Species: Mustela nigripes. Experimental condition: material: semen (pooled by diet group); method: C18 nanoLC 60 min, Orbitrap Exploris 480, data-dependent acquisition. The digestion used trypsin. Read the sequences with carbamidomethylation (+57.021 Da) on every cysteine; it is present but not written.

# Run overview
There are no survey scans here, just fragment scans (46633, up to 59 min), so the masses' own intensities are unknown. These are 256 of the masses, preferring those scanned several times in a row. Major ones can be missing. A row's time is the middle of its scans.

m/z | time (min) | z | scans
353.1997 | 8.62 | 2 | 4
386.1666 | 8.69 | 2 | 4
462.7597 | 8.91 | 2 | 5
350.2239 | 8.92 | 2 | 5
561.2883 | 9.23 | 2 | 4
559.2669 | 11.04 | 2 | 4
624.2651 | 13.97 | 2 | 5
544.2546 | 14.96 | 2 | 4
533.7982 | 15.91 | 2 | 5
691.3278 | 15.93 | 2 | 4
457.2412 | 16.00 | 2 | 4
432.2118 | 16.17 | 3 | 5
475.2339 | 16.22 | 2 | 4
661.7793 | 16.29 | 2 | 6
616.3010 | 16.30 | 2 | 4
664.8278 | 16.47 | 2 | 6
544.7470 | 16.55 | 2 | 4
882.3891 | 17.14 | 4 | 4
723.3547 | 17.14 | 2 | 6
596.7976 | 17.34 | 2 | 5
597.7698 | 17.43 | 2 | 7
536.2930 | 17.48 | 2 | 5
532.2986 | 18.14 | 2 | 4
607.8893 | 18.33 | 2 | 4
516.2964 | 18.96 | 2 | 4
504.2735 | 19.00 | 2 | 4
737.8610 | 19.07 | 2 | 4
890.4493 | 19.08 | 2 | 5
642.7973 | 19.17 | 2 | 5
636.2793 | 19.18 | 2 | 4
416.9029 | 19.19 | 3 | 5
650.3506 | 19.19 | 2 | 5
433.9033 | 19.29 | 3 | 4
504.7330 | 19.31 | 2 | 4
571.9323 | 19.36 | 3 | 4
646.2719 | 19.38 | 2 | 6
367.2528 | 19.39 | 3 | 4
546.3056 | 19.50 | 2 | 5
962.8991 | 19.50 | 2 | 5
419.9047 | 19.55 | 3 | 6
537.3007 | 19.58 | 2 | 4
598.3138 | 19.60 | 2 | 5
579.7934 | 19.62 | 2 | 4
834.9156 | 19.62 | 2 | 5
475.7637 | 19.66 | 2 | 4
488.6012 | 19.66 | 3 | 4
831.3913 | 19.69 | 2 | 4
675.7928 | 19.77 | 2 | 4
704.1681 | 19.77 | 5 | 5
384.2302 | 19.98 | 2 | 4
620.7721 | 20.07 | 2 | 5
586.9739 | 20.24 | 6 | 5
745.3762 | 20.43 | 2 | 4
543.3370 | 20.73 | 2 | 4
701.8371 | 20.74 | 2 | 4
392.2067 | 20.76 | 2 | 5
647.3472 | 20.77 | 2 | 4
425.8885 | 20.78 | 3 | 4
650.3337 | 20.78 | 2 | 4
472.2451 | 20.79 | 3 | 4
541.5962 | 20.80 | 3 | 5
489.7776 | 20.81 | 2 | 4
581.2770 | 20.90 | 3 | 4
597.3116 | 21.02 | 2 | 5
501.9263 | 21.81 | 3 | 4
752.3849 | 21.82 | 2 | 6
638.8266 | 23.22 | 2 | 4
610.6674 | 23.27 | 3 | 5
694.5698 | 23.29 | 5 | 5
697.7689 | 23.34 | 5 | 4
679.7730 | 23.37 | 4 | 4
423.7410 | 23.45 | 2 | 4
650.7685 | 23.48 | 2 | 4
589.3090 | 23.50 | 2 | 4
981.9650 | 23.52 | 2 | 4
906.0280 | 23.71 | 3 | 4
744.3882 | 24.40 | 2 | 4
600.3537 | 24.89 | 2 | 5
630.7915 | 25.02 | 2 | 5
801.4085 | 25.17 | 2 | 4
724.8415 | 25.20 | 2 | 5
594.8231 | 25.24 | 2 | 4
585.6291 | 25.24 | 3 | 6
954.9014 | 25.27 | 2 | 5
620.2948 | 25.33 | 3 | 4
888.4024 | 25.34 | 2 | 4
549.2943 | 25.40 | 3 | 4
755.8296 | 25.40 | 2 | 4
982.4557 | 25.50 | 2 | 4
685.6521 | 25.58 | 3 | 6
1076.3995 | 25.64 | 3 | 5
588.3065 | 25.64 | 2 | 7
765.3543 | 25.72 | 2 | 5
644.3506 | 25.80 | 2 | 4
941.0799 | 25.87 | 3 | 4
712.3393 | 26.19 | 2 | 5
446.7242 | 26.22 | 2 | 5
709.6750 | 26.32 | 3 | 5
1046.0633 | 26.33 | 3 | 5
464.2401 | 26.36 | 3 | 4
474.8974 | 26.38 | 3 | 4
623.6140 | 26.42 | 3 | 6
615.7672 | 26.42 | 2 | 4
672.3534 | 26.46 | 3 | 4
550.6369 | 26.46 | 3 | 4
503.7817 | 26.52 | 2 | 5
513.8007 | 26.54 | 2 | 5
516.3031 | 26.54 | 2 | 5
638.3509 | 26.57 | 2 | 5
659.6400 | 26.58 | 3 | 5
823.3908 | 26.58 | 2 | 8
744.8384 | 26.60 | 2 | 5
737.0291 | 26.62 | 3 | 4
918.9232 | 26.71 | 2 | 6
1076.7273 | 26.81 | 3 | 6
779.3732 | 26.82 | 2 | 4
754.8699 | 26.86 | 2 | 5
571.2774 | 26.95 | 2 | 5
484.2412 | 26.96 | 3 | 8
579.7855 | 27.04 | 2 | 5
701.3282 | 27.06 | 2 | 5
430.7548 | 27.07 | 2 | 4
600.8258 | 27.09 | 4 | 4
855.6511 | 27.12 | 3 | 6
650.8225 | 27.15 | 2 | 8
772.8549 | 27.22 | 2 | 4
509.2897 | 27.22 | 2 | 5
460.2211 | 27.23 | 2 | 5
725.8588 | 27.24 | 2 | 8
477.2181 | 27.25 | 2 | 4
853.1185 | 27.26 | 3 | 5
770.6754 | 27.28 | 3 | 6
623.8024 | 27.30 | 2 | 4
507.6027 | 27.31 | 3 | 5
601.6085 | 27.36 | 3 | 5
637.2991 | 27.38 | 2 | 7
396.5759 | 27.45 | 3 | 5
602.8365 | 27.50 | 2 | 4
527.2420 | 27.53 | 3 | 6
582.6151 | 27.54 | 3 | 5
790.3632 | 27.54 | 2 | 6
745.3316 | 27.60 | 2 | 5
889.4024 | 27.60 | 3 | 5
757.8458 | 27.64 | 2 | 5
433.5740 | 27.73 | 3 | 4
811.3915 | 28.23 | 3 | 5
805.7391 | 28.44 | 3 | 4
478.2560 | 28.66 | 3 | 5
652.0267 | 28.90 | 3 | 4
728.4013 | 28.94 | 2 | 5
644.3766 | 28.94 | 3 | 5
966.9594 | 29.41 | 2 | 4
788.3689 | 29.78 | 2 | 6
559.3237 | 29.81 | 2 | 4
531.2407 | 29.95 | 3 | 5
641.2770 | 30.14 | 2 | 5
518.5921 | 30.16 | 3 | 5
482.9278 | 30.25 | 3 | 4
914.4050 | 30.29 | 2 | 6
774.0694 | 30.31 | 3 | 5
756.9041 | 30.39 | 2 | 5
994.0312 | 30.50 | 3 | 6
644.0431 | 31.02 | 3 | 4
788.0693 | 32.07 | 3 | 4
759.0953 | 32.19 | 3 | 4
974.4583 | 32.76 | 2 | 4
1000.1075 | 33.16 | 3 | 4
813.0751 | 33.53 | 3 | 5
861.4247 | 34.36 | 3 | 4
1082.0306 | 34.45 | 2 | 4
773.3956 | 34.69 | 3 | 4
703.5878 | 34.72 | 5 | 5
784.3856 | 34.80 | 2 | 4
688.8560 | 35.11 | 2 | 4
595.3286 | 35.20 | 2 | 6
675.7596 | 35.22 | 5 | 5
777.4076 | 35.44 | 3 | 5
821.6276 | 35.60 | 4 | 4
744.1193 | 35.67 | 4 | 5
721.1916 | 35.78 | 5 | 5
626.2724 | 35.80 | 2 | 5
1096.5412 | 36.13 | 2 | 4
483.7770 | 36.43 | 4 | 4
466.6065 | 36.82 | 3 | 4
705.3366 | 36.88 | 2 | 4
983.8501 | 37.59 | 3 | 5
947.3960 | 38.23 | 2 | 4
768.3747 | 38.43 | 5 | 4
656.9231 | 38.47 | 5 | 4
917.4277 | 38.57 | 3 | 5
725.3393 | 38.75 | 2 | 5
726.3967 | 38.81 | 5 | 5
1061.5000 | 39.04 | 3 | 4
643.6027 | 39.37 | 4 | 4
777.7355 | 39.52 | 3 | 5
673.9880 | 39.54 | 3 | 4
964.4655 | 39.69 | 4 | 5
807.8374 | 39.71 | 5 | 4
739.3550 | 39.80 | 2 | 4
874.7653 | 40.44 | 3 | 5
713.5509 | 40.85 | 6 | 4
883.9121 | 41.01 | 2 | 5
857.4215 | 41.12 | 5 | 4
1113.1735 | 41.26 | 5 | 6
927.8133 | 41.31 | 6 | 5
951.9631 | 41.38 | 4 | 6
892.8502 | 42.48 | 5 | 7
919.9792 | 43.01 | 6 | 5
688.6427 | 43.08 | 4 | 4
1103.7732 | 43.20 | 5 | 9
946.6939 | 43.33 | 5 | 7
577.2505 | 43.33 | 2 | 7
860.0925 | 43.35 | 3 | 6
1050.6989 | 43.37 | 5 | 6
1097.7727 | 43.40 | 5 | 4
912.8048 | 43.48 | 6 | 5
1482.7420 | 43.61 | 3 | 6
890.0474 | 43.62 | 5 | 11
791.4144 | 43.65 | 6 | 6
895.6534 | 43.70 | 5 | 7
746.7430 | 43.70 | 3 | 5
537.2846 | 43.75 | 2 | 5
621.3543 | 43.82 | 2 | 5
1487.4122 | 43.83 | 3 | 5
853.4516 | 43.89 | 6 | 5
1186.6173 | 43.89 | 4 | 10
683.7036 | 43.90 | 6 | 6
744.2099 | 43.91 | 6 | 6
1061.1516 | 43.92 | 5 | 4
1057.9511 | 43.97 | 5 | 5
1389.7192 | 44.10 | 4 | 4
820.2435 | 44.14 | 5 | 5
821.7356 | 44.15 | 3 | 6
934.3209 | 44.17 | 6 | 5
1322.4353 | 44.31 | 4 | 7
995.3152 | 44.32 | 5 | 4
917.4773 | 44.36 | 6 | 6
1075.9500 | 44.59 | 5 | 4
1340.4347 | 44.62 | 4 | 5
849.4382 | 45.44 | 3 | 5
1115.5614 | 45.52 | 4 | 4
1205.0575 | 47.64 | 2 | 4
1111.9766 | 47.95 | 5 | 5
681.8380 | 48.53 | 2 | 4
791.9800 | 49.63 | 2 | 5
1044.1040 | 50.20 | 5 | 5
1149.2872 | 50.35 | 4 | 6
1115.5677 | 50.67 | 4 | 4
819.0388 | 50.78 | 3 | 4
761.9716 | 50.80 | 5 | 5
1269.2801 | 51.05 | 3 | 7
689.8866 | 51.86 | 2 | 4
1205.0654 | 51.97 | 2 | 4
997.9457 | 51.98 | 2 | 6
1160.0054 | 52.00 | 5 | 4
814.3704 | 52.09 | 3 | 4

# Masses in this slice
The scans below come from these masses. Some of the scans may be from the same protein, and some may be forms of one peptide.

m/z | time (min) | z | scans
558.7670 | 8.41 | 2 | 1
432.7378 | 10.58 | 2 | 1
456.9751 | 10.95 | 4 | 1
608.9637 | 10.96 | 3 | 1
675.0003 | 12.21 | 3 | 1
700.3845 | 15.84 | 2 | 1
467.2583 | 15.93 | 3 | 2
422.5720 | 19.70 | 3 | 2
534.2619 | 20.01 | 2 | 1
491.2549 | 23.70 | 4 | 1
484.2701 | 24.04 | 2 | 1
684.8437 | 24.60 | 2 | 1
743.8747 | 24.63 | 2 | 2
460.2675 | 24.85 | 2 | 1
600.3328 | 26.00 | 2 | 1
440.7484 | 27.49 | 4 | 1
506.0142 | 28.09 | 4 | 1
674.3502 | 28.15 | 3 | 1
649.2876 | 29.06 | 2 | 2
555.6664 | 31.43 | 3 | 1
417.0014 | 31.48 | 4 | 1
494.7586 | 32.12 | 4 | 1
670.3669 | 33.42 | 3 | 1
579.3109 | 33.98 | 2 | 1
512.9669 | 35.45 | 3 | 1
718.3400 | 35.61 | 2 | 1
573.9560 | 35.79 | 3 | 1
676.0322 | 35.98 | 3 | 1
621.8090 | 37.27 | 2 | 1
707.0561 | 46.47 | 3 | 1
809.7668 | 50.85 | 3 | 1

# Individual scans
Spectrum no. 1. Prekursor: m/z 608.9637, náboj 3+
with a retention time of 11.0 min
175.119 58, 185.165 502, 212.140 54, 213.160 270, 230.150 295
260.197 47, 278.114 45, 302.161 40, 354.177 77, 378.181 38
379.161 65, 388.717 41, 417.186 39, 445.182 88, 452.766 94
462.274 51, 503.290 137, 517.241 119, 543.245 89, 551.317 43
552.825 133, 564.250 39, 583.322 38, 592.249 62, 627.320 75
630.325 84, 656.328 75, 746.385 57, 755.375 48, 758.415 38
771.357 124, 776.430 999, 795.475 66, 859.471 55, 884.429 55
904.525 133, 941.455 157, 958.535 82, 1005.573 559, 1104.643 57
Candidate: VRDQQQEGLDLCAHR
Probability: 90%
Fragment annotation:
| m/z | ion |
|---|---|
| 175.119 | y1 |
| 354.177 | b3-NH3 |
| 543.245 | y4 |
| 627.320 | b5 |
| 656.328 | y5 |
| 755.375 | b6 |
| 771.357 | y6 |
| 884.429 | b7 |
| 941.455 | b8 |

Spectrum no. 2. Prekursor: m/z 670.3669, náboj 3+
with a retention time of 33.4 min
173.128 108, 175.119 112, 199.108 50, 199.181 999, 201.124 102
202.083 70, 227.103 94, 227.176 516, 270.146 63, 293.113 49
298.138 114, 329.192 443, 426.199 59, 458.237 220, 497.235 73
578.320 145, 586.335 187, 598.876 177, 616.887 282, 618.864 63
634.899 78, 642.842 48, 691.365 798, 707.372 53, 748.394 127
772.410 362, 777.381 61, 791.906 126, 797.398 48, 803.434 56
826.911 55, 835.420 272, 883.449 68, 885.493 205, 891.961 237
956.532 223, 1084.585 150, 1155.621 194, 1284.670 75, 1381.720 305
Candidate: LILSSNPEAQALWKEPGR
Probability: 99%
Fragment annotation:
| m/z | ion |
|---|---|
| 173.128 | int LS-CO |
| 175.119 | y1 |
| 199.108 | int PE-CO |
| 199.181 | a2 |
| 201.124 | int LS |
| 202.083 | int SN |
| 227.103 | int PE |
| 227.176 | b2 |
| 298.138 | int PEA |
| 329.192 | y3 |
| 426.199 | int PEAQ |
| 458.237 | y4 |
| 497.235 | int PEAQA |
| 578.320 | y10++ |
| 586.335 | y5 |
| 642.842 | y11++ |
| 691.365 | y12++ |
| 748.394 | y13++ |
| 772.410 | y6 |
| 791.906 | y14++ |
| 826.911 | y15-NH3++ |
| 835.420 | y15++ |
| 883.449 | y16-NH3++ |
| 885.493 | y7 |
| 891.961 | y16++ |
| 956.532 | y8 |
| 1084.585 | y9 |
| 1155.621 | y10 |
| 1284.670 | y11 |
| 1381.720 | y12 |

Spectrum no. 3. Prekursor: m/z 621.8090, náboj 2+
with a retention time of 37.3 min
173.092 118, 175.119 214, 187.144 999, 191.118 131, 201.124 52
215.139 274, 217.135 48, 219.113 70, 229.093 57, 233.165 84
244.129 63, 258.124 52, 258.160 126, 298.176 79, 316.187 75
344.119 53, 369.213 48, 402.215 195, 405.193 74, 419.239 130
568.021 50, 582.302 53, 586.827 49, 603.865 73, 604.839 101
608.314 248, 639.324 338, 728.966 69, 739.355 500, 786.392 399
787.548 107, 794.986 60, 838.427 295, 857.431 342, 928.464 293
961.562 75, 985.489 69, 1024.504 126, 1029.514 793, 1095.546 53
Candidate: FAWVMGVNYR
Probability: 99%
Fragment annotation:
| m/z | ion |
|---|---|
| 175.119 | y1 |
| 191.118 | a2 |
| 219.113 | b2 |
| 405.193 | b3 |
| 608.314 | y5 |
| 739.355 | y6 |
| 838.427 | y7 |
| 1024.504 | y8 |
| 1095.546 | y9 |

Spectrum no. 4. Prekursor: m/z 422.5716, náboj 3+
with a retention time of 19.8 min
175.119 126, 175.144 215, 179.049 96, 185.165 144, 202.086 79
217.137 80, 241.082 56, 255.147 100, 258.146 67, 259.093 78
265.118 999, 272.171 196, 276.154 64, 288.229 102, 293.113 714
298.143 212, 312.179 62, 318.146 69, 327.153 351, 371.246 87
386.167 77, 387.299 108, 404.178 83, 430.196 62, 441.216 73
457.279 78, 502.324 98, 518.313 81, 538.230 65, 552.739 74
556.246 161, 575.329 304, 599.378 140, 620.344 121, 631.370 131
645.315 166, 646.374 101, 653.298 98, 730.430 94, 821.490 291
Candidate: KAISGYAGFVPR
Probability: 99%
Fragment annotation:
| m/z | ion |
|---|---|
| 175.119 | y1 |
| 255.147 | y2-NH3 |
| 272.171 | y2 |
| 371.246 | y3 |
| 457.279 | b5 |
| 518.313 | y4 |
| 575.329 | y5 |
| 620.344 | b6 |
| 646.374 | y6 |

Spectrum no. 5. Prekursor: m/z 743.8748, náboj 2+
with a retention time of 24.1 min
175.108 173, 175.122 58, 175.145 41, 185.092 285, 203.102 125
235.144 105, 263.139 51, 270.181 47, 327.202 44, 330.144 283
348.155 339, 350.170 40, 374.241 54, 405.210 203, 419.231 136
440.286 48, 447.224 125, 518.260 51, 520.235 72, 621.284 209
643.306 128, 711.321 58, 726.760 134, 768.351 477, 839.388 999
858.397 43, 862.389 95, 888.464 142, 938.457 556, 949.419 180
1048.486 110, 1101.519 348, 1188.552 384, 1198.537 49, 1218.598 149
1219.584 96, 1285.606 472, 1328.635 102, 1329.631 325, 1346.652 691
Candidate: unknown

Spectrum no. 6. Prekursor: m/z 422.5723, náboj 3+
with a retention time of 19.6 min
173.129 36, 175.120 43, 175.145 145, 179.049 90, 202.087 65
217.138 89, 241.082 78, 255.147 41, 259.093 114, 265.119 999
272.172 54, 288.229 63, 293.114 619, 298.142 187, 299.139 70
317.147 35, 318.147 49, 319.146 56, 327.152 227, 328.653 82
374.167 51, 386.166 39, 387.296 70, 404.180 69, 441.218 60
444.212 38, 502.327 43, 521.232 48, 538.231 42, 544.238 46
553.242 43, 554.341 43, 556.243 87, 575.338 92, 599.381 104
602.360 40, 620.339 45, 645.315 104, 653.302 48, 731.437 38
The same precursor as scan 4 and at about the same time. Shared peaks include that scan's b6, y1, y2 and y5.
Candidate: KAISGYAGFVPR
Probability: 90%
Fragment annotation:
| m/z | ion |
|---|---|
| 175.120 | y1 |
| 255.147 | y2-NH3 |
| 272.172 | y2 |
| 575.338 | y5 |
| 620.339 | b6 |

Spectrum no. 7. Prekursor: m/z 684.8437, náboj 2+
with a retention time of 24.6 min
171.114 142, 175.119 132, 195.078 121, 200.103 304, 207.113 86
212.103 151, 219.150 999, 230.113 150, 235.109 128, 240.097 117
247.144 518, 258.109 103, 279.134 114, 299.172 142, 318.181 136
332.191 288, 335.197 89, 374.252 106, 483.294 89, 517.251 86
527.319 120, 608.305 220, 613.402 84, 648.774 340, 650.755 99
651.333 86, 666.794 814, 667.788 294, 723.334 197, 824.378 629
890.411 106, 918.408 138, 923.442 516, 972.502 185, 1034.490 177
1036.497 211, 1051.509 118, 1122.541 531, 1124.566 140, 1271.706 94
Candidate: FVAQVTDFEGQK
Probability: 99%
Fragment annotation:
| m/z | ion |
|---|---|
| 171.114 | int VA |
| 200.103 | int AQ |
| 219.150 | a2 |
| 247.144 | b2 |
| 299.172 | int VAQ |
| 318.181 | b3 |
| 332.191 | y3 |
| 517.251 | y9-H2O++ |
| 608.305 | y5 |
| 723.334 | y6 |
| 824.378 | y7 |
| 923.442 | y8 |
| 1034.490 | y9-NH3 |
| 1051.509 | y9 |
| 1122.541 | y10 |

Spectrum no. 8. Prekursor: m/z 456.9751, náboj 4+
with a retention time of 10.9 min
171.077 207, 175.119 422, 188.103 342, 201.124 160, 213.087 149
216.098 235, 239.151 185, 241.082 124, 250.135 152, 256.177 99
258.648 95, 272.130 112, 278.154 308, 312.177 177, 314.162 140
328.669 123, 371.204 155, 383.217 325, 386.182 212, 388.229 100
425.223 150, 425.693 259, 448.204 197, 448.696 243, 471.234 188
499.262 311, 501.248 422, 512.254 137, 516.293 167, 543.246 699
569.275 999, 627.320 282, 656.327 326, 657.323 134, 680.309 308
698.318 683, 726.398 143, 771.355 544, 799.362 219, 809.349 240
Same neutral mass as scan 1, in a different charge state and at about the same time. The peaks in common include scan 1's b5, y1, y4, y5 and y6.
Candidate: VRDQQQEGLDLCAHR
Probability: 99%
Fragment annotation:
| m/z | ion |
|---|---|
| 175.119 | y1 |
| 239.151 | b2-NH3 |
| 250.135 | b4++ |
| 256.177 | b2 |
| 312.177 | y2 |
| 314.162 | b5++ |
| 328.669 | y5++ |
| 371.204 | b3 |
| 383.217 | y3 |
| 386.182 | y6++ |
| 499.262 | b4 |
| 543.246 | y4 |
| 627.320 | b5 |
| 656.327 | y5 |
| 771.355 | y6 |
Probable co-eluting peptide: NTEGSFMK (2+), giving b2 216.098, y2 278.154, y3 425.223, y4 512.254, y5 569.275, y6 698.318, y7 799.362

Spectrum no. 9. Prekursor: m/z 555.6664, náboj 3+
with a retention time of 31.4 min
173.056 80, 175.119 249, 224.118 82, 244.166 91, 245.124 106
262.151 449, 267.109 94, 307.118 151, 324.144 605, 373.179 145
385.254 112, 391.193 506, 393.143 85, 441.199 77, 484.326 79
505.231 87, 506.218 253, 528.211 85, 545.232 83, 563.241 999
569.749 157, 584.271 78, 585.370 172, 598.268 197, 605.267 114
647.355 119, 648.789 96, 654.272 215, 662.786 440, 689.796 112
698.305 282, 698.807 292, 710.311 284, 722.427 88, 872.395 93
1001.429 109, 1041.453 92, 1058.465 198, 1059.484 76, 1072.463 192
Candidate: KILQALEFHTVPLR
Probability: 90%
Fragment annotation:
| m/z | ion |
|---|---|
| 175.119 | y1 |
| 385.254 | y3 |
| 484.326 | y4 |
| 585.370 | y5 |
| 647.355 | y11-NH3++ |
| 722.427 | y6 |
Probable co-eluting peptide: WHYNEQSLHEALFGDESR (4+), giving y2 262.151, b2 324.144, y3 391.193, y4 506.218, y5 563.241, y6 710.311, b8 1058.465

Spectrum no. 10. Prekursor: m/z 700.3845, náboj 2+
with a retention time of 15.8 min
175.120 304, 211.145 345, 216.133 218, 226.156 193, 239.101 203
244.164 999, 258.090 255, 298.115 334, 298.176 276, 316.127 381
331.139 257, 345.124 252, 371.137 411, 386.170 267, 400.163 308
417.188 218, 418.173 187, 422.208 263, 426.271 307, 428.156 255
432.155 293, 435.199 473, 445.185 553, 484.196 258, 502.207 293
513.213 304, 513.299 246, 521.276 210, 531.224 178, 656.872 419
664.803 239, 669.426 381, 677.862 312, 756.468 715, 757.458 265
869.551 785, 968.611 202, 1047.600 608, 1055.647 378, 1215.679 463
Candidate: SPCSVLSPISKPK
Probability: 99%
Fragment annotation:
| m/z | ion |
|---|---|
| 211.145 | int PI |
| 216.133 | int SK |
| 226.156 | y2-H2O |
| 244.164 | y2 |
| 258.090 | int PC |
| 298.176 | int LSP |
| 345.124 | b3 |
| 426.271 | y8-H2O++ |
| 432.155 | b4 |
| 513.213 | b5-H2O |
| 531.224 | b5 |
| 656.872 | y12++ |
| 669.426 | y6 |
| 756.468 | y7 |
| 869.551 | y8 |
| 968.611 | y9 |
| 1055.647 | y10 |
| 1215.679 | y11 |

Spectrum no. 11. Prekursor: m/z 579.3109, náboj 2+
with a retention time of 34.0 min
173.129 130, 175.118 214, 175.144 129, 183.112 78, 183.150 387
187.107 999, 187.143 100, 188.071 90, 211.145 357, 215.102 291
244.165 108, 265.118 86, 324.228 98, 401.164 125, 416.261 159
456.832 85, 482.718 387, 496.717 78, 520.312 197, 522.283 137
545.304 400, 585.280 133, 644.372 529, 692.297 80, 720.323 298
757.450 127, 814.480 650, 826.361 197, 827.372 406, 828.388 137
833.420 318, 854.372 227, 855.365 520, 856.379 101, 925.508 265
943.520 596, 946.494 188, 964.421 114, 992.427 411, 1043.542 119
Candidate: DVEGLVEQIR
Probability: 99%
Fragment annotation:
| m/z | ion |
|---|---|
| 175.118 | y1 |
| 187.107 | a2 |
| 215.102 | b2 |
| 401.164 | b4 |
| 416.261 | y3 |
| 545.304 | y4 |
| 644.372 | y5 |
| 757.450 | y6 |
| 814.480 | y7 |
| 925.508 | y8-H2O |
| 943.520 | y8 |

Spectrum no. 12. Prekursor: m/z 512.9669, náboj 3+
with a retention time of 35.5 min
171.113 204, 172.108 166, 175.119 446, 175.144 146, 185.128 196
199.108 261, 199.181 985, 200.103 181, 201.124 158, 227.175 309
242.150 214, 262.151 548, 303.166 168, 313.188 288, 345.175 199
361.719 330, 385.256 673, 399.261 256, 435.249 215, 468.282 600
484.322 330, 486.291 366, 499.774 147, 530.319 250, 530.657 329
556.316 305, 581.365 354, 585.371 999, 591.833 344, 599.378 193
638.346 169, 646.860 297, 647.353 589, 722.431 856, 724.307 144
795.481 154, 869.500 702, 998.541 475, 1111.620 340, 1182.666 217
Compared with scan 9, this peptide measures about 128.10 Da lighter. Shared peaks include that scan's y1, y3, y4, y5 and y6.
Candidate: ILQALEFHTVPLR
Probability: 99%
Fragment annotation:
| m/z | ion |
|---|---|
| 172.108 | int QA-CO |
| 175.119 | y1 |
| 185.128 | int AL |
| 199.181 | a2 |
| 200.103 | int QA |
| 201.124 | int TV |
| 227.175 | b2 |
| 242.150 | int LQ |
| 313.188 | int LQA |
| 361.719 | y6++ |
| 385.256 | y3 |
| 435.249 | y7++ |
| 484.322 | y4 |
| 499.774 | y8++ |
| 556.316 | y9++ |
| 585.371 | y5 |
| 591.833 | y10++ |
| 646.860 | y11-H2O++ |
| 647.353 | y11-NH3++ |
| 722.431 | y6 |
| 869.500 | y7 |
| 998.541 | y8 |
| 1111.620 | y9 |
| 1182.666 | y10 |

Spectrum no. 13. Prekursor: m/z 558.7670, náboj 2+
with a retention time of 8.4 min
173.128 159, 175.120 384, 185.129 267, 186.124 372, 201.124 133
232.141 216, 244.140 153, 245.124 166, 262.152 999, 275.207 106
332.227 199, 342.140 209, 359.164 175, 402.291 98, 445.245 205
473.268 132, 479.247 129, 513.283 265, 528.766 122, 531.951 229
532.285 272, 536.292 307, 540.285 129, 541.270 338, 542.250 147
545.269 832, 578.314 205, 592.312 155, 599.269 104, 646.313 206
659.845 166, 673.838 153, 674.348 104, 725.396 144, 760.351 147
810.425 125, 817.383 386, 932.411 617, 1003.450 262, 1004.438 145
Candidate: LADGNTPSEGR
Probability: 99%
Fragment annotation:
| m/z | ion |
|---|---|
| 175.120 | y1 |
| 185.129 | b2 |
| 232.141 | y2 |
| 545.269 | y5 |
| 646.313 | y6 |
| 817.383 | y8 |
| 932.411 | y9 |
| 1003.450 | y10 |

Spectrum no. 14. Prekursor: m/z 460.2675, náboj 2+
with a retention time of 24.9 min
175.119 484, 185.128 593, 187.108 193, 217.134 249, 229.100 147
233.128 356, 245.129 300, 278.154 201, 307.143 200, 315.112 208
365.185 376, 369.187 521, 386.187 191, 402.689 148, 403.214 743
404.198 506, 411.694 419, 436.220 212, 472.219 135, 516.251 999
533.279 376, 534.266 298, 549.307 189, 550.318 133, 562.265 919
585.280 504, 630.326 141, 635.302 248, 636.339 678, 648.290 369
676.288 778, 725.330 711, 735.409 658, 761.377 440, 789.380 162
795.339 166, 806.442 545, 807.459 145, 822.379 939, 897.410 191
Candidate: LAVSLASMK
Probability: 99%
Fragment annotation:
| m/z | ion |
|---|---|
| 185.128 | b2 |
| 278.154 | y2 |
| 365.185 | y3 |
| 436.220 | y4 |
| 549.307 | y5 |
| 636.339 | y6 |
| 735.409 | y7 |
| 806.442 | y8 |

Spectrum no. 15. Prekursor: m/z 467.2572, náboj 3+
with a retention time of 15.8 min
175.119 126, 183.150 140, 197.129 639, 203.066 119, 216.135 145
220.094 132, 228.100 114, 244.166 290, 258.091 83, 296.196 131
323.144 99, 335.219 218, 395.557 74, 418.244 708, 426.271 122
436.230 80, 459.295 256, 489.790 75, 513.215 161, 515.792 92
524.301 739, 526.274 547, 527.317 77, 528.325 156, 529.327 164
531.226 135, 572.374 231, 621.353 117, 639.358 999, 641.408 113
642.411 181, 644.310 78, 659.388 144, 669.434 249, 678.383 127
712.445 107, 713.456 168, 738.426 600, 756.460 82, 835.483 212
Same neutral mass as scan 10, in a different charge state and at about the same time. Recurring here: scan 10's b5, y2, y6 and y7.
Candidate: SPCSVLSPISKPK
Probability: 99%
Fragment annotation:
| m/z | ion |
|---|---|
| 244.166 | y2 |
| 335.219 | y6++ |
| 426.271 | y8-H2O++ |
| 459.295 | y4 |
| 513.215 | b5-H2O |
| 528.325 | y10++ |
| 531.226 | b5 |
| 572.374 | y5 |
| 644.310 | b6 |
| 669.434 | y6 |
| 756.460 | y7 |

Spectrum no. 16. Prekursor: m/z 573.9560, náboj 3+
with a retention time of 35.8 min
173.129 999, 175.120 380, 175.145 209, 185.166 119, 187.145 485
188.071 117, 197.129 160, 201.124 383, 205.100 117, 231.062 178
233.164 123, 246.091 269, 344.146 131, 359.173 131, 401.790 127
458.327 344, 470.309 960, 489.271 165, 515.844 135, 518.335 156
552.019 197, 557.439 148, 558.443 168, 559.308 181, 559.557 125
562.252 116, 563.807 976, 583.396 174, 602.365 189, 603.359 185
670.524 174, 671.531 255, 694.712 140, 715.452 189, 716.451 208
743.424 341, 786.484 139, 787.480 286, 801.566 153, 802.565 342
Candidate: TVTMEVDAECLPVVR selected as M+1
Probability: 90%
Fragment annotation:
| m/z | ion |
|---|---|
| 173.129 | a2 |
| 175.120 | y1 |
| 201.124 | b2 |
| 344.146 | int EVD |
| 470.309 | y4 |
| 562.252 | b5 |
| 583.396 | y5 |
| 743.424 | y6 |

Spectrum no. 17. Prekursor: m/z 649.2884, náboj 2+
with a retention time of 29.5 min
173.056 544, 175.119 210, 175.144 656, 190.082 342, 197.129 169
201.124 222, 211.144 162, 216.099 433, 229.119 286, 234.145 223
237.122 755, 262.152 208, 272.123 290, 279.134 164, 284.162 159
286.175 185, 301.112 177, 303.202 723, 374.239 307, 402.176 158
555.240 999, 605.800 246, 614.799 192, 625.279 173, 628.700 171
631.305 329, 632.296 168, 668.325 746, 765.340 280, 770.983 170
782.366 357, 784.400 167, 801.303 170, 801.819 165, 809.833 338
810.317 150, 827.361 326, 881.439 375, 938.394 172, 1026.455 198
Candidate: DGVAQAMDEFSK
Probability: 90%
Fragment annotation:
| m/z | ion |
|---|---|
| 173.056 | b2 |
| 234.145 | y2 |
| 272.123 | b3 |
| 625.279 | y5 |
| 827.361 | y7 |
| 938.394 | y8-NH3 |
| 1026.455 | y9 |

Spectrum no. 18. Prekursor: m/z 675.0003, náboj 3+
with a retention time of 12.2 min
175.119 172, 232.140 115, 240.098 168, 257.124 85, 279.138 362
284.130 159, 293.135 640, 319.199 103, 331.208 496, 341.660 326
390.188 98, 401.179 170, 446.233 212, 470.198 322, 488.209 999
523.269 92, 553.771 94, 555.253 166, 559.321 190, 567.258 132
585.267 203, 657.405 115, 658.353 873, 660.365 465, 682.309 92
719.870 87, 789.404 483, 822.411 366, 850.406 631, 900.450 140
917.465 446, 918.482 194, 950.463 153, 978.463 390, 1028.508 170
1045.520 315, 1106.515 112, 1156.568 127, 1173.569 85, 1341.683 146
Candidate: RDESPPPAQQQETLDVGR
Probability: 99%
Fragment annotation:
| m/z | ion |
|---|---|
| 175.119 | y1 |
| 232.140 | y2 |
| 257.124 | int QQ |
| 284.130 | b5-H2O++ |
| 293.135 | b5++ |
| 331.208 | y3 |
| 341.660 | b6++ |
| 390.188 | b7++ |
| 401.179 | b3 |
| 446.233 | y4 |
| 470.198 | b4-H2O |
| 488.209 | b4 |
| 523.269 | y9++ |
| 553.771 | b10++ |
| 559.321 | y5 |
| 567.258 | b5-H2O |
| 585.267 | b5 |
| 660.365 | y6 |
| 682.309 | b6 |
| 719.870 | y13++ |
| 789.404 | y7 |
| 822.411 | a8 |
| 850.406 | b8 |
| 900.450 | y8-NH3 |
| 917.465 | y8 |
| 950.463 | a9 |
| 978.463 | b9 |
| 1028.508 | y9-NH3 |
| 1045.520 | y9 |
| 1106.515 | b10 |
| 1156.568 | y10-NH3 |
| 1173.569 | y10 |
| 1341.683 | y12 |

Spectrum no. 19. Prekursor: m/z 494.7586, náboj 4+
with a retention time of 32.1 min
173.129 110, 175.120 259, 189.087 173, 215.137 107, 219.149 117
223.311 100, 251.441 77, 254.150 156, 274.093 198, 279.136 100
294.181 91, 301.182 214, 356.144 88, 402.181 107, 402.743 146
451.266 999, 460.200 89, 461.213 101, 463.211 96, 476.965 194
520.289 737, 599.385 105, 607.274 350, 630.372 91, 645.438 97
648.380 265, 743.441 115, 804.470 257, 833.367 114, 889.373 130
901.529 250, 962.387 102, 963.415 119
Candidate: DTKDFPEELPGVKPFTR
Probability: 99%
Fragment annotation:
| m/z | ion |
|---|---|
| 175.120 | y1 |
| 189.087 | a2 |
| 254.150 | int PGV |
| 301.182 | y8+++ |
| 356.144 | int PEE |
| 402.743 | y7++ |
| 451.266 | y8++ |
| 460.200 | b4 |
| 520.289 | y4 |
| 607.274 | b5 |
| 630.372 | y5-H2O |
| 648.380 | y5 |
| 804.470 | y7 |
| 833.367 | b7 |
| 901.529 | y8 |

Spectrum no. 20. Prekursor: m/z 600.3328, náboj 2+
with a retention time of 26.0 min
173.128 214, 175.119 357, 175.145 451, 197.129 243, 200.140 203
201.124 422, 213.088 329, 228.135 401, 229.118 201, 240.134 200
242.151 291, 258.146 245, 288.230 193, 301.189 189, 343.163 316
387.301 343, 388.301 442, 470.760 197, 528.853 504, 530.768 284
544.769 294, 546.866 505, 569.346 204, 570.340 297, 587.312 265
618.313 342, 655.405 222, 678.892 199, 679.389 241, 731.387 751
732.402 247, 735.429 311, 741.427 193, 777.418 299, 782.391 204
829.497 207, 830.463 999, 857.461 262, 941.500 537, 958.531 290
Candidate: AAVQVLNDIEK
Probability: 90%
Fragment annotation:
| m/z | ion |
|---|---|
| 242.151 | b3 |
| 258.146 | y2-H2O |
| 343.163 | int LND |
| 470.760 | y8-H2O++ |
| 618.313 | y5 |
| 679.389 | b7-NH3 |
| 731.387 | y6 |
| 830.463 | y7 |
| 941.500 | y8-NH3 |
| 958.531 | y8 |

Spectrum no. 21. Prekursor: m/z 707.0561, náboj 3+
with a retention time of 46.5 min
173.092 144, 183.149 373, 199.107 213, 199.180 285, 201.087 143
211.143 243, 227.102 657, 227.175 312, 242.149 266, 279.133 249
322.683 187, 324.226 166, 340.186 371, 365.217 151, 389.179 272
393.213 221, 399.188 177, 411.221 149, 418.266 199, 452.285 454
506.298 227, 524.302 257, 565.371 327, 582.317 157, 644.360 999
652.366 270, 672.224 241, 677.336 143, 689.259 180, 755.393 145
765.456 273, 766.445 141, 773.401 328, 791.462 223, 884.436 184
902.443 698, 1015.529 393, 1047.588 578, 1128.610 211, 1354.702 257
Candidate: EAPIIQIPELLEEPETAVK
Probability: 99%
Fragment annotation:
| m/z | ion |
|---|---|
| 173.092 | a2 |
| 183.149 | int PI-CO |
| 199.107 | int PE-CO |
| 199.180 | int II-CO |
| 201.087 | b2 |
| 211.143 | int PI |
| 227.102 | int PE |
| 227.175 | int II |
| 242.149 | int IQ |
| 322.683 | y6++ |
| 324.226 | int PII |
| 340.186 | int IPE |
| 393.213 | b4-H2O |
| 399.188 | int PETA |
| 411.221 | b4 |
| 418.266 | y4 |
| 452.285 | int PIIQ |
| 506.298 | b5-H2O |
| 524.302 | b5 |
| 565.371 | int PIIQI |
| 644.360 | y6 |
| 652.366 | b6 |
| 755.393 | y7-H2O |
| 765.456 | b7 |
| 773.401 | y7 |
| 884.436 | y8-H2O |
| 902.443 | y8 |
| 1015.529 | y9 |
| 1128.610 | y10 |
| 1354.702 | y12 |

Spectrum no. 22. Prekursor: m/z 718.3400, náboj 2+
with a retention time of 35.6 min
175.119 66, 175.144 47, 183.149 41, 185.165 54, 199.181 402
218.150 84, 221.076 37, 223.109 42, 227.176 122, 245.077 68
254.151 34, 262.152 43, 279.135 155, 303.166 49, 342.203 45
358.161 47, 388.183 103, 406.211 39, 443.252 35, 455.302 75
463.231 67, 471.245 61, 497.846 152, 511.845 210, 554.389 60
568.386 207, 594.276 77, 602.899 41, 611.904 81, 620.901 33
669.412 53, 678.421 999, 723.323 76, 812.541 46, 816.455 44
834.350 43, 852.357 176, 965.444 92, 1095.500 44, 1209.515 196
Candidate: LIDEIEEMGGMAK
Probability: 90%
Fragment annotation:
| m/z | ion |
|---|---|
| 199.181 | a2 |
| 218.150 | y2 |
| 227.176 | b2 |
| 342.203 | b3 |
| 358.161 | int IDE |
| 406.211 | y4 |
| 443.252 | a4 |
| 463.231 | y5 |
| 471.245 | b4 |
| 594.276 | y6 |
| 723.323 | y7 |
| 834.350 | y8-H2O |
| 852.357 | y8 |
| 965.444 | y9 |
| 1209.515 | y11 |

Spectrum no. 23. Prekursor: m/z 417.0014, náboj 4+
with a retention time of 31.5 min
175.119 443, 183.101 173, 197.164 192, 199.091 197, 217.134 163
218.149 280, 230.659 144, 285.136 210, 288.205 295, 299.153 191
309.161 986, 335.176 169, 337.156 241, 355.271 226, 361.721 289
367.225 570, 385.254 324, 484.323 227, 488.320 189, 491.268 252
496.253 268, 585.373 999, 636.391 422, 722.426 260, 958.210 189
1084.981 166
The same neutral mass as scan 9, at another charge and at about the same time. The peaks in common include scan 9's y1, y3, y4, y5 and y6.
Candidate: KILQALEFHTVPLR
Probability: 99%
Fragment annotation:
| m/z | ion |
|---|---|
| 175.119 | y1 |
| 285.136 | int FH |
| 288.205 | y2 |
| 355.271 | b3 |
| 361.721 | y6++ |
| 385.254 | y3 |
| 484.323 | y4 |
| 491.268 | y8-NH3++ |
| 585.373 | y5 |
| 722.426 | y6 |

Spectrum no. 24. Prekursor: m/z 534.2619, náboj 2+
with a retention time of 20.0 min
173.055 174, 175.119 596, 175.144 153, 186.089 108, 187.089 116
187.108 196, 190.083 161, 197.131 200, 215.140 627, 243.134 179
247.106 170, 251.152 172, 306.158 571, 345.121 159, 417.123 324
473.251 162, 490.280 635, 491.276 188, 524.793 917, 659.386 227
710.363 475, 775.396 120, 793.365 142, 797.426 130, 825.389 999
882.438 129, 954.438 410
Candidate: LEDGYPAFR
Probability: 95%
Fragment annotation:
| m/z | ion |
|---|---|
| 173.055 | int DG |
| 175.119 | y1 |
| 215.140 | a2 |
| 243.134 | b2 |
| 473.251 | y4-NH3 |
| 490.280 | y4 |
| 710.363 | y6 |
| 825.389 | y7 |
| 954.438 | y8 |

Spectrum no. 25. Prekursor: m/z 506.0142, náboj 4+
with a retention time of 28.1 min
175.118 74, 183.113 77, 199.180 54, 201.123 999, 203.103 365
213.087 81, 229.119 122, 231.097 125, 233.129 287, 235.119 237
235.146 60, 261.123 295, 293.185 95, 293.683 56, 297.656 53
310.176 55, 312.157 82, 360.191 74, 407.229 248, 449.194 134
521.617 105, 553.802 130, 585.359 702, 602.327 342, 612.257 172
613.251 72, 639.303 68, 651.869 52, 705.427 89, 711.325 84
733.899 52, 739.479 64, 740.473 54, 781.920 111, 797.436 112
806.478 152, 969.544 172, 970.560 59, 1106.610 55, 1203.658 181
Candidate: DLTEPYVPHYTGLKPYK
Probability: 99%
Fragment annotation:
| m/z | ion |
|---|---|
| 201.123 | a2 |
| 203.103 | int TE-CO |
| 213.087 | int TE-H2O |
| 229.119 | b2 |
| 231.097 | int TE |
| 233.129 | int PY-CO |
| 235.119 | int PH |
| 261.123 | int PY |
| 310.176 | y2 |
| 312.157 | b3-H2O |
| 360.191 | int PYV |
| 407.229 | y3 |
| 521.617 | y13+++ |
| 553.802 | y9++ |
| 602.327 | y10++ |
| 651.869 | y11++ |
| 705.427 | y6 |
| 781.920 | y13++ |
| 806.478 | y7 |
| 969.544 | y8 |
| 1106.610 | y9 |
| 1203.658 | y10 |

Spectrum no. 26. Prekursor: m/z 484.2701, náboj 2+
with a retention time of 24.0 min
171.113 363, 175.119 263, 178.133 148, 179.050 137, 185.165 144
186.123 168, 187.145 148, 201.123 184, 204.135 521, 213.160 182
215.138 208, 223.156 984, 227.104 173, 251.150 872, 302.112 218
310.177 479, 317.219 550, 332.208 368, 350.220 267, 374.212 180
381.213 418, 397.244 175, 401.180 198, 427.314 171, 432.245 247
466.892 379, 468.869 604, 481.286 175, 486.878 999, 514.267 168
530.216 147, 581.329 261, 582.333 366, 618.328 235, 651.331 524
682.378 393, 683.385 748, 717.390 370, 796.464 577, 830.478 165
Candidate: HLVWDLGK
Probability: 99%
Fragment annotation:
| m/z | ion |
|---|---|
| 186.123 | y2-H2O |
| 204.135 | y2 |
| 223.156 | a2 |
| 251.150 | b2 |
| 317.219 | y3 |
| 332.208 | b3-H2O |
| 350.220 | b3 |
| 401.180 | int VWD |
| 432.245 | y4 |
| 514.267 | int LVWD |
| 618.328 | y5 |
| 651.331 | b5 |
| 717.390 | y6 |
| 830.478 | y7 |

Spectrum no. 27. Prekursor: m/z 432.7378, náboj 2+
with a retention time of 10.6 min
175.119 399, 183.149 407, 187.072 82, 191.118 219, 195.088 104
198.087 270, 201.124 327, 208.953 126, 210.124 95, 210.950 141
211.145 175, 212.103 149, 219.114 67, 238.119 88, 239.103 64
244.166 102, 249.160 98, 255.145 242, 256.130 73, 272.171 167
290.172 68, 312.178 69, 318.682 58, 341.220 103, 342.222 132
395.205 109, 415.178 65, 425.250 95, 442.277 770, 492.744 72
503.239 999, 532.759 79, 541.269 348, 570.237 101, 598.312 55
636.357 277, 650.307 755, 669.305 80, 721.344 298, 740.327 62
Candidate: DLGHPGLR
Probability: 75%
Fragment annotation:
| m/z | ion |
|---|---|
| 175.119 | y1 |
| 201.124 | a2 |
| 212.103 | b4++ |
| 290.172 | y5++ |
| 318.682 | y6++ |
| 425.250 | y4-NH3 |
| 442.277 | y4 |
| 636.357 | y6 |

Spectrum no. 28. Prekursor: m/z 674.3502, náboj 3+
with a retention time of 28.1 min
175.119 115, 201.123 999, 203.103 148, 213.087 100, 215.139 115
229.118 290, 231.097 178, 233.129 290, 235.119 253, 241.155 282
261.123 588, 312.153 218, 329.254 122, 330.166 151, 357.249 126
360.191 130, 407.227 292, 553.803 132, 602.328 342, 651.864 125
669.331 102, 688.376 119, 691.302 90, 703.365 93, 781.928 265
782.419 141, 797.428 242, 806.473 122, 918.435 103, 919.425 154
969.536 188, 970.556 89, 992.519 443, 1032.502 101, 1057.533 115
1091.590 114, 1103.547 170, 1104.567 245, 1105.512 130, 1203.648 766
Same neutral mass as scan 25, in a different charge state and at about the same time. Shared peaks include scan 25's y3, y7, y8, y9++, y10, y10++, y11++ and y13++.
Candidate: DLTEPYVPHYTGLKPYK
Probability: 99%
Fragment annotation:
| m/z | ion |
|---|---|
| 201.123 | a2 |
| 203.103 | int TE-CO |
| 213.087 | int TE-H2O |
| 215.139 | int LT |
| 229.118 | b2 |
| 231.097 | int TE |
| 233.129 | int PY-CO |
| 235.119 | int PH |
| 261.123 | int PY |
| 312.153 | b3-H2O |
| 330.166 | b3 |
| 360.191 | int PYV |
| 407.227 | y3 |
| 553.803 | y9++ |
| 602.328 | y10++ |
| 651.864 | y11++ |
| 669.331 | int PHYTGL |
| 781.928 | y13++ |
| 806.473 | y7 |
| 969.536 | y8 |
| 1203.648 | y10 |

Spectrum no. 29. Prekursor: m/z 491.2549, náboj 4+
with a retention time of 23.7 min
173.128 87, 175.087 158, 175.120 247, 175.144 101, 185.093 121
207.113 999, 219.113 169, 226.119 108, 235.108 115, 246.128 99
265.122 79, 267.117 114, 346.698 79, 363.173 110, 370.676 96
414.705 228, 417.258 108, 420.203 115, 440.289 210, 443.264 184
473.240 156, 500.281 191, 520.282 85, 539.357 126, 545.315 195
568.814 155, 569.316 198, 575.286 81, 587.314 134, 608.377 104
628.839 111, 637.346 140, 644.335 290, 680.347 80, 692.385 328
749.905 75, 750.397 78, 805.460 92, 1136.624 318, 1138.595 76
Candidate: SFQTPQHPSFLFQNKR
Probability: 99%
Fragment annotation:
| m/z | ion |
|---|---|
| 175.120 | y1 |
| 185.093 | int PS |
| 207.113 | a2 |
| 226.119 | int PQ |
| 235.108 | b2 |
| 346.698 | y5++ |
| 363.173 | b3 |
| 417.258 | y3 |
| 520.282 | y8++ |
| 545.315 | y4 |
| 568.814 | y9++ |
| 569.316 | y9++ 13C |
| 628.839 | y10-NH3++ |
| 637.346 | y10++ |
| 692.385 | y5 |
| 749.905 | y12++ |
| 805.460 | y6 |
| 1136.624 | y9 |

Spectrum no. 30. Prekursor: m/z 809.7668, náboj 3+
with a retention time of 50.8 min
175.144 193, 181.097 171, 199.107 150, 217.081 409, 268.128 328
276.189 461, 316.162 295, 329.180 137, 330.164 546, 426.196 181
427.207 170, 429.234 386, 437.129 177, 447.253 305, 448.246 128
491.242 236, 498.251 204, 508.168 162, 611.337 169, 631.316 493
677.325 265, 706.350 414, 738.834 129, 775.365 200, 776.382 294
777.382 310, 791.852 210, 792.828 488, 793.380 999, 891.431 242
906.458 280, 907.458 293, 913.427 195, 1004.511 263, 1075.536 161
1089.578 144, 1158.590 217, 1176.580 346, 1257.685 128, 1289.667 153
Candidate: SELVVPSELALLTALDVWSQEK
Probability: 90%
Fragment annotation:
| m/z | ion |
|---|---|
| 217.081 | b2 |
| 330.164 | b3 |
| 429.234 | b4 |
| 491.242 | y4 |
| 498.251 | int PSELA |
| 611.337 | int PSELAL |
| 677.325 | y5 |
| 776.382 | y6 |
| 891.431 | y7 |
| 1004.511 | y8 |
| 1075.536 | y9 |
| 1158.590 | y10-H2O |
| 1176.580 | y10 |
| 1289.667 | y11 |

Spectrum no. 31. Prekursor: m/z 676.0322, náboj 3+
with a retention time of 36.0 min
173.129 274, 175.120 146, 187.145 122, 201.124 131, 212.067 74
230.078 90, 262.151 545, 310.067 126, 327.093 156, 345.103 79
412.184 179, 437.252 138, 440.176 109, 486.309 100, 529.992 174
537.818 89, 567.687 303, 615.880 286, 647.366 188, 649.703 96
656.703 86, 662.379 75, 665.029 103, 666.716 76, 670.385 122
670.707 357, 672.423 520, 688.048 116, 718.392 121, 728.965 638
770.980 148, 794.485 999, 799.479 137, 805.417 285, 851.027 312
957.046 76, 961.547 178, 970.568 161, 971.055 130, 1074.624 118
Candidate: unknown

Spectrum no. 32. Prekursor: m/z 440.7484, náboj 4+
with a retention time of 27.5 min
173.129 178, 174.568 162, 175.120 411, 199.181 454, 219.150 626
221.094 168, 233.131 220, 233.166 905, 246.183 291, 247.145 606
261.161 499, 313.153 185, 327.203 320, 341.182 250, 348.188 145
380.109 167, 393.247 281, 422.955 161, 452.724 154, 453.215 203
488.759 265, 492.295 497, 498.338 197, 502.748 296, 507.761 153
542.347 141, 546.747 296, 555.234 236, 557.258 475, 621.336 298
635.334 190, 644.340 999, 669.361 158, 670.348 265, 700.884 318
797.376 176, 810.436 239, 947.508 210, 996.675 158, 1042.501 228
Candidate: VFLLPDKHSGSSVFVK
Probability: 90%
Fragment annotation:
| m/z | ion |
|---|---|
| 219.150 | a2 |
| 246.183 | y2 |
| 247.145 | b2 |
| 341.182 | int PDK |
| 393.247 | y3 |
| 635.334 | y12-H2O++ |
| 644.340 | y12++ |
| 700.884 | y13++ |
| 810.436 | y8 |
| 947.508 | y9 |

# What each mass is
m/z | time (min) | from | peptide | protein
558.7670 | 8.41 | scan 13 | LADGNTPSEGR | LGALS3BP
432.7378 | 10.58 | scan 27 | DLGHPGLR (uncertain) | FAM166A, if the peptide is right
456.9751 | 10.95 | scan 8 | VRDQQQEGLDLCAHR | LGALS3BP
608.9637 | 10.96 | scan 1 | VRDQQQEGLDLCAHR | LGALS3BP
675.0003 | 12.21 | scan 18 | RDESPPPAQQQETLDVGR | FAM166A
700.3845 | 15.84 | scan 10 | SPCSVLSPISKPK | FAM166A
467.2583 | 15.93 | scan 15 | SPCSVLSPISKPK | FAM166A
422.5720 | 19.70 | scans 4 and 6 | KAISGYAGFVPR | FAM166A
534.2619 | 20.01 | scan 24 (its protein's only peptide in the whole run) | LEDGYPAFR | TEX37 (rests on one peptide)
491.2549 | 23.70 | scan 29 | SFQTPQHPSFLFQNKR | LGALS3BP
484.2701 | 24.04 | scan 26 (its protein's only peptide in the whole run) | HLVWDLGK | SDHC (rests on one peptide)
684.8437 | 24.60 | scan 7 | FVAQVTDFEGQK | LGALS3BP
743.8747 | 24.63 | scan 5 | unknown | -
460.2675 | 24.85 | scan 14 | LAVSLASMK | LGALS3BP
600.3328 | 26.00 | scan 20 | AAVQVLNDIEK | Methylmalonyl-CoA mutase, mitochondrial (G9KBX5)
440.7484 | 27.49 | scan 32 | VFLLPDKHSGSSVFVK | SIGLEC family-like protein 1 (A0A8U0N4N2)
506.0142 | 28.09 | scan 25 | DLTEPYVPHYTGLKPYK | FAM166A
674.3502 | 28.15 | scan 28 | DLTEPYVPHYTGLKPYK | FAM166A
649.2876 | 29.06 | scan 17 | DGVAQAMDEFSK | FAM166A
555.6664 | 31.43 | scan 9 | KILQALEFHTVPLR | LGALS3BP
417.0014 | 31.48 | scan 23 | KILQALEFHTVPLR | LGALS3BP
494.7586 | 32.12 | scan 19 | DTKDFPEELPGVKPFTR | Methylmalonyl-CoA mutase, mitochondrial (G9KBX5)
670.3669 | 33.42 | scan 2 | LILSSNPEAQALWKEPGR | LGALS3BP
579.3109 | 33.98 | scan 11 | DVEGLVEQIR | LGALS3BP
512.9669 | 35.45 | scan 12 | ILQALEFHTVPLR | LGALS3BP
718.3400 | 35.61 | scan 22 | LIDEIEEMGGMAK | Methylmalonyl-CoA mutase, mitochondrial (G9KBX5)
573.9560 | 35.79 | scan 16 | TVTMEVDAECLPVVR selected as M+1 | LGALS3BP
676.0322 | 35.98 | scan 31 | unknown | -
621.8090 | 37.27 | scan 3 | FAWVMGVNYR | FAM166A
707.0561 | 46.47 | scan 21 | EAPIIQIPELLEEPETAVK | SIGLEC family-like protein 1 (A0A8U0N4N2)
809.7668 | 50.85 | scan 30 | SELVVPSELALLTALDVWSQEK | LGALS3BP

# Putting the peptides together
- Scans 1, 2, 7, 8, 9, 11, 12, 13, 14, 16, 23, 29 and 30: 11 peptides of Galectin-3-binding protein (LGALS3BP, M3YM17, Mustela putorius). These scans cover residues 26-36, 161-208, 219-227, 313-334, 340-349, 378-391, 437-452 and 507-518 of its 562 residues.
- Scans 3, 4, 6, 10, 15, 17, 18, 25 and 28: 6 peptides of Protein FAM166A isoform X1 (FAM166A, A0A8U0V3K1, Mustela putorius). These scans cover residues 84-96, 113-129, 218-235 and 251-284 of its 354 residues. Scan 27 may belong here too.
- Scans 19, 20 and 22: 3 peptides of Methylmalonyl-CoA mutase, mitochondrial (G9KBX5, Mustela putorius). These scans cover residues 85-101, 453-465 and 739-749 of its 757 residues.
- Scans 21 and 32: 2 peptides of SIGLEC family-like protein 1 (LOC101683322, A0A8U0N4N2, Mustela putorius). These scans cover residues 103-118 and 159-177 of its 216 residues.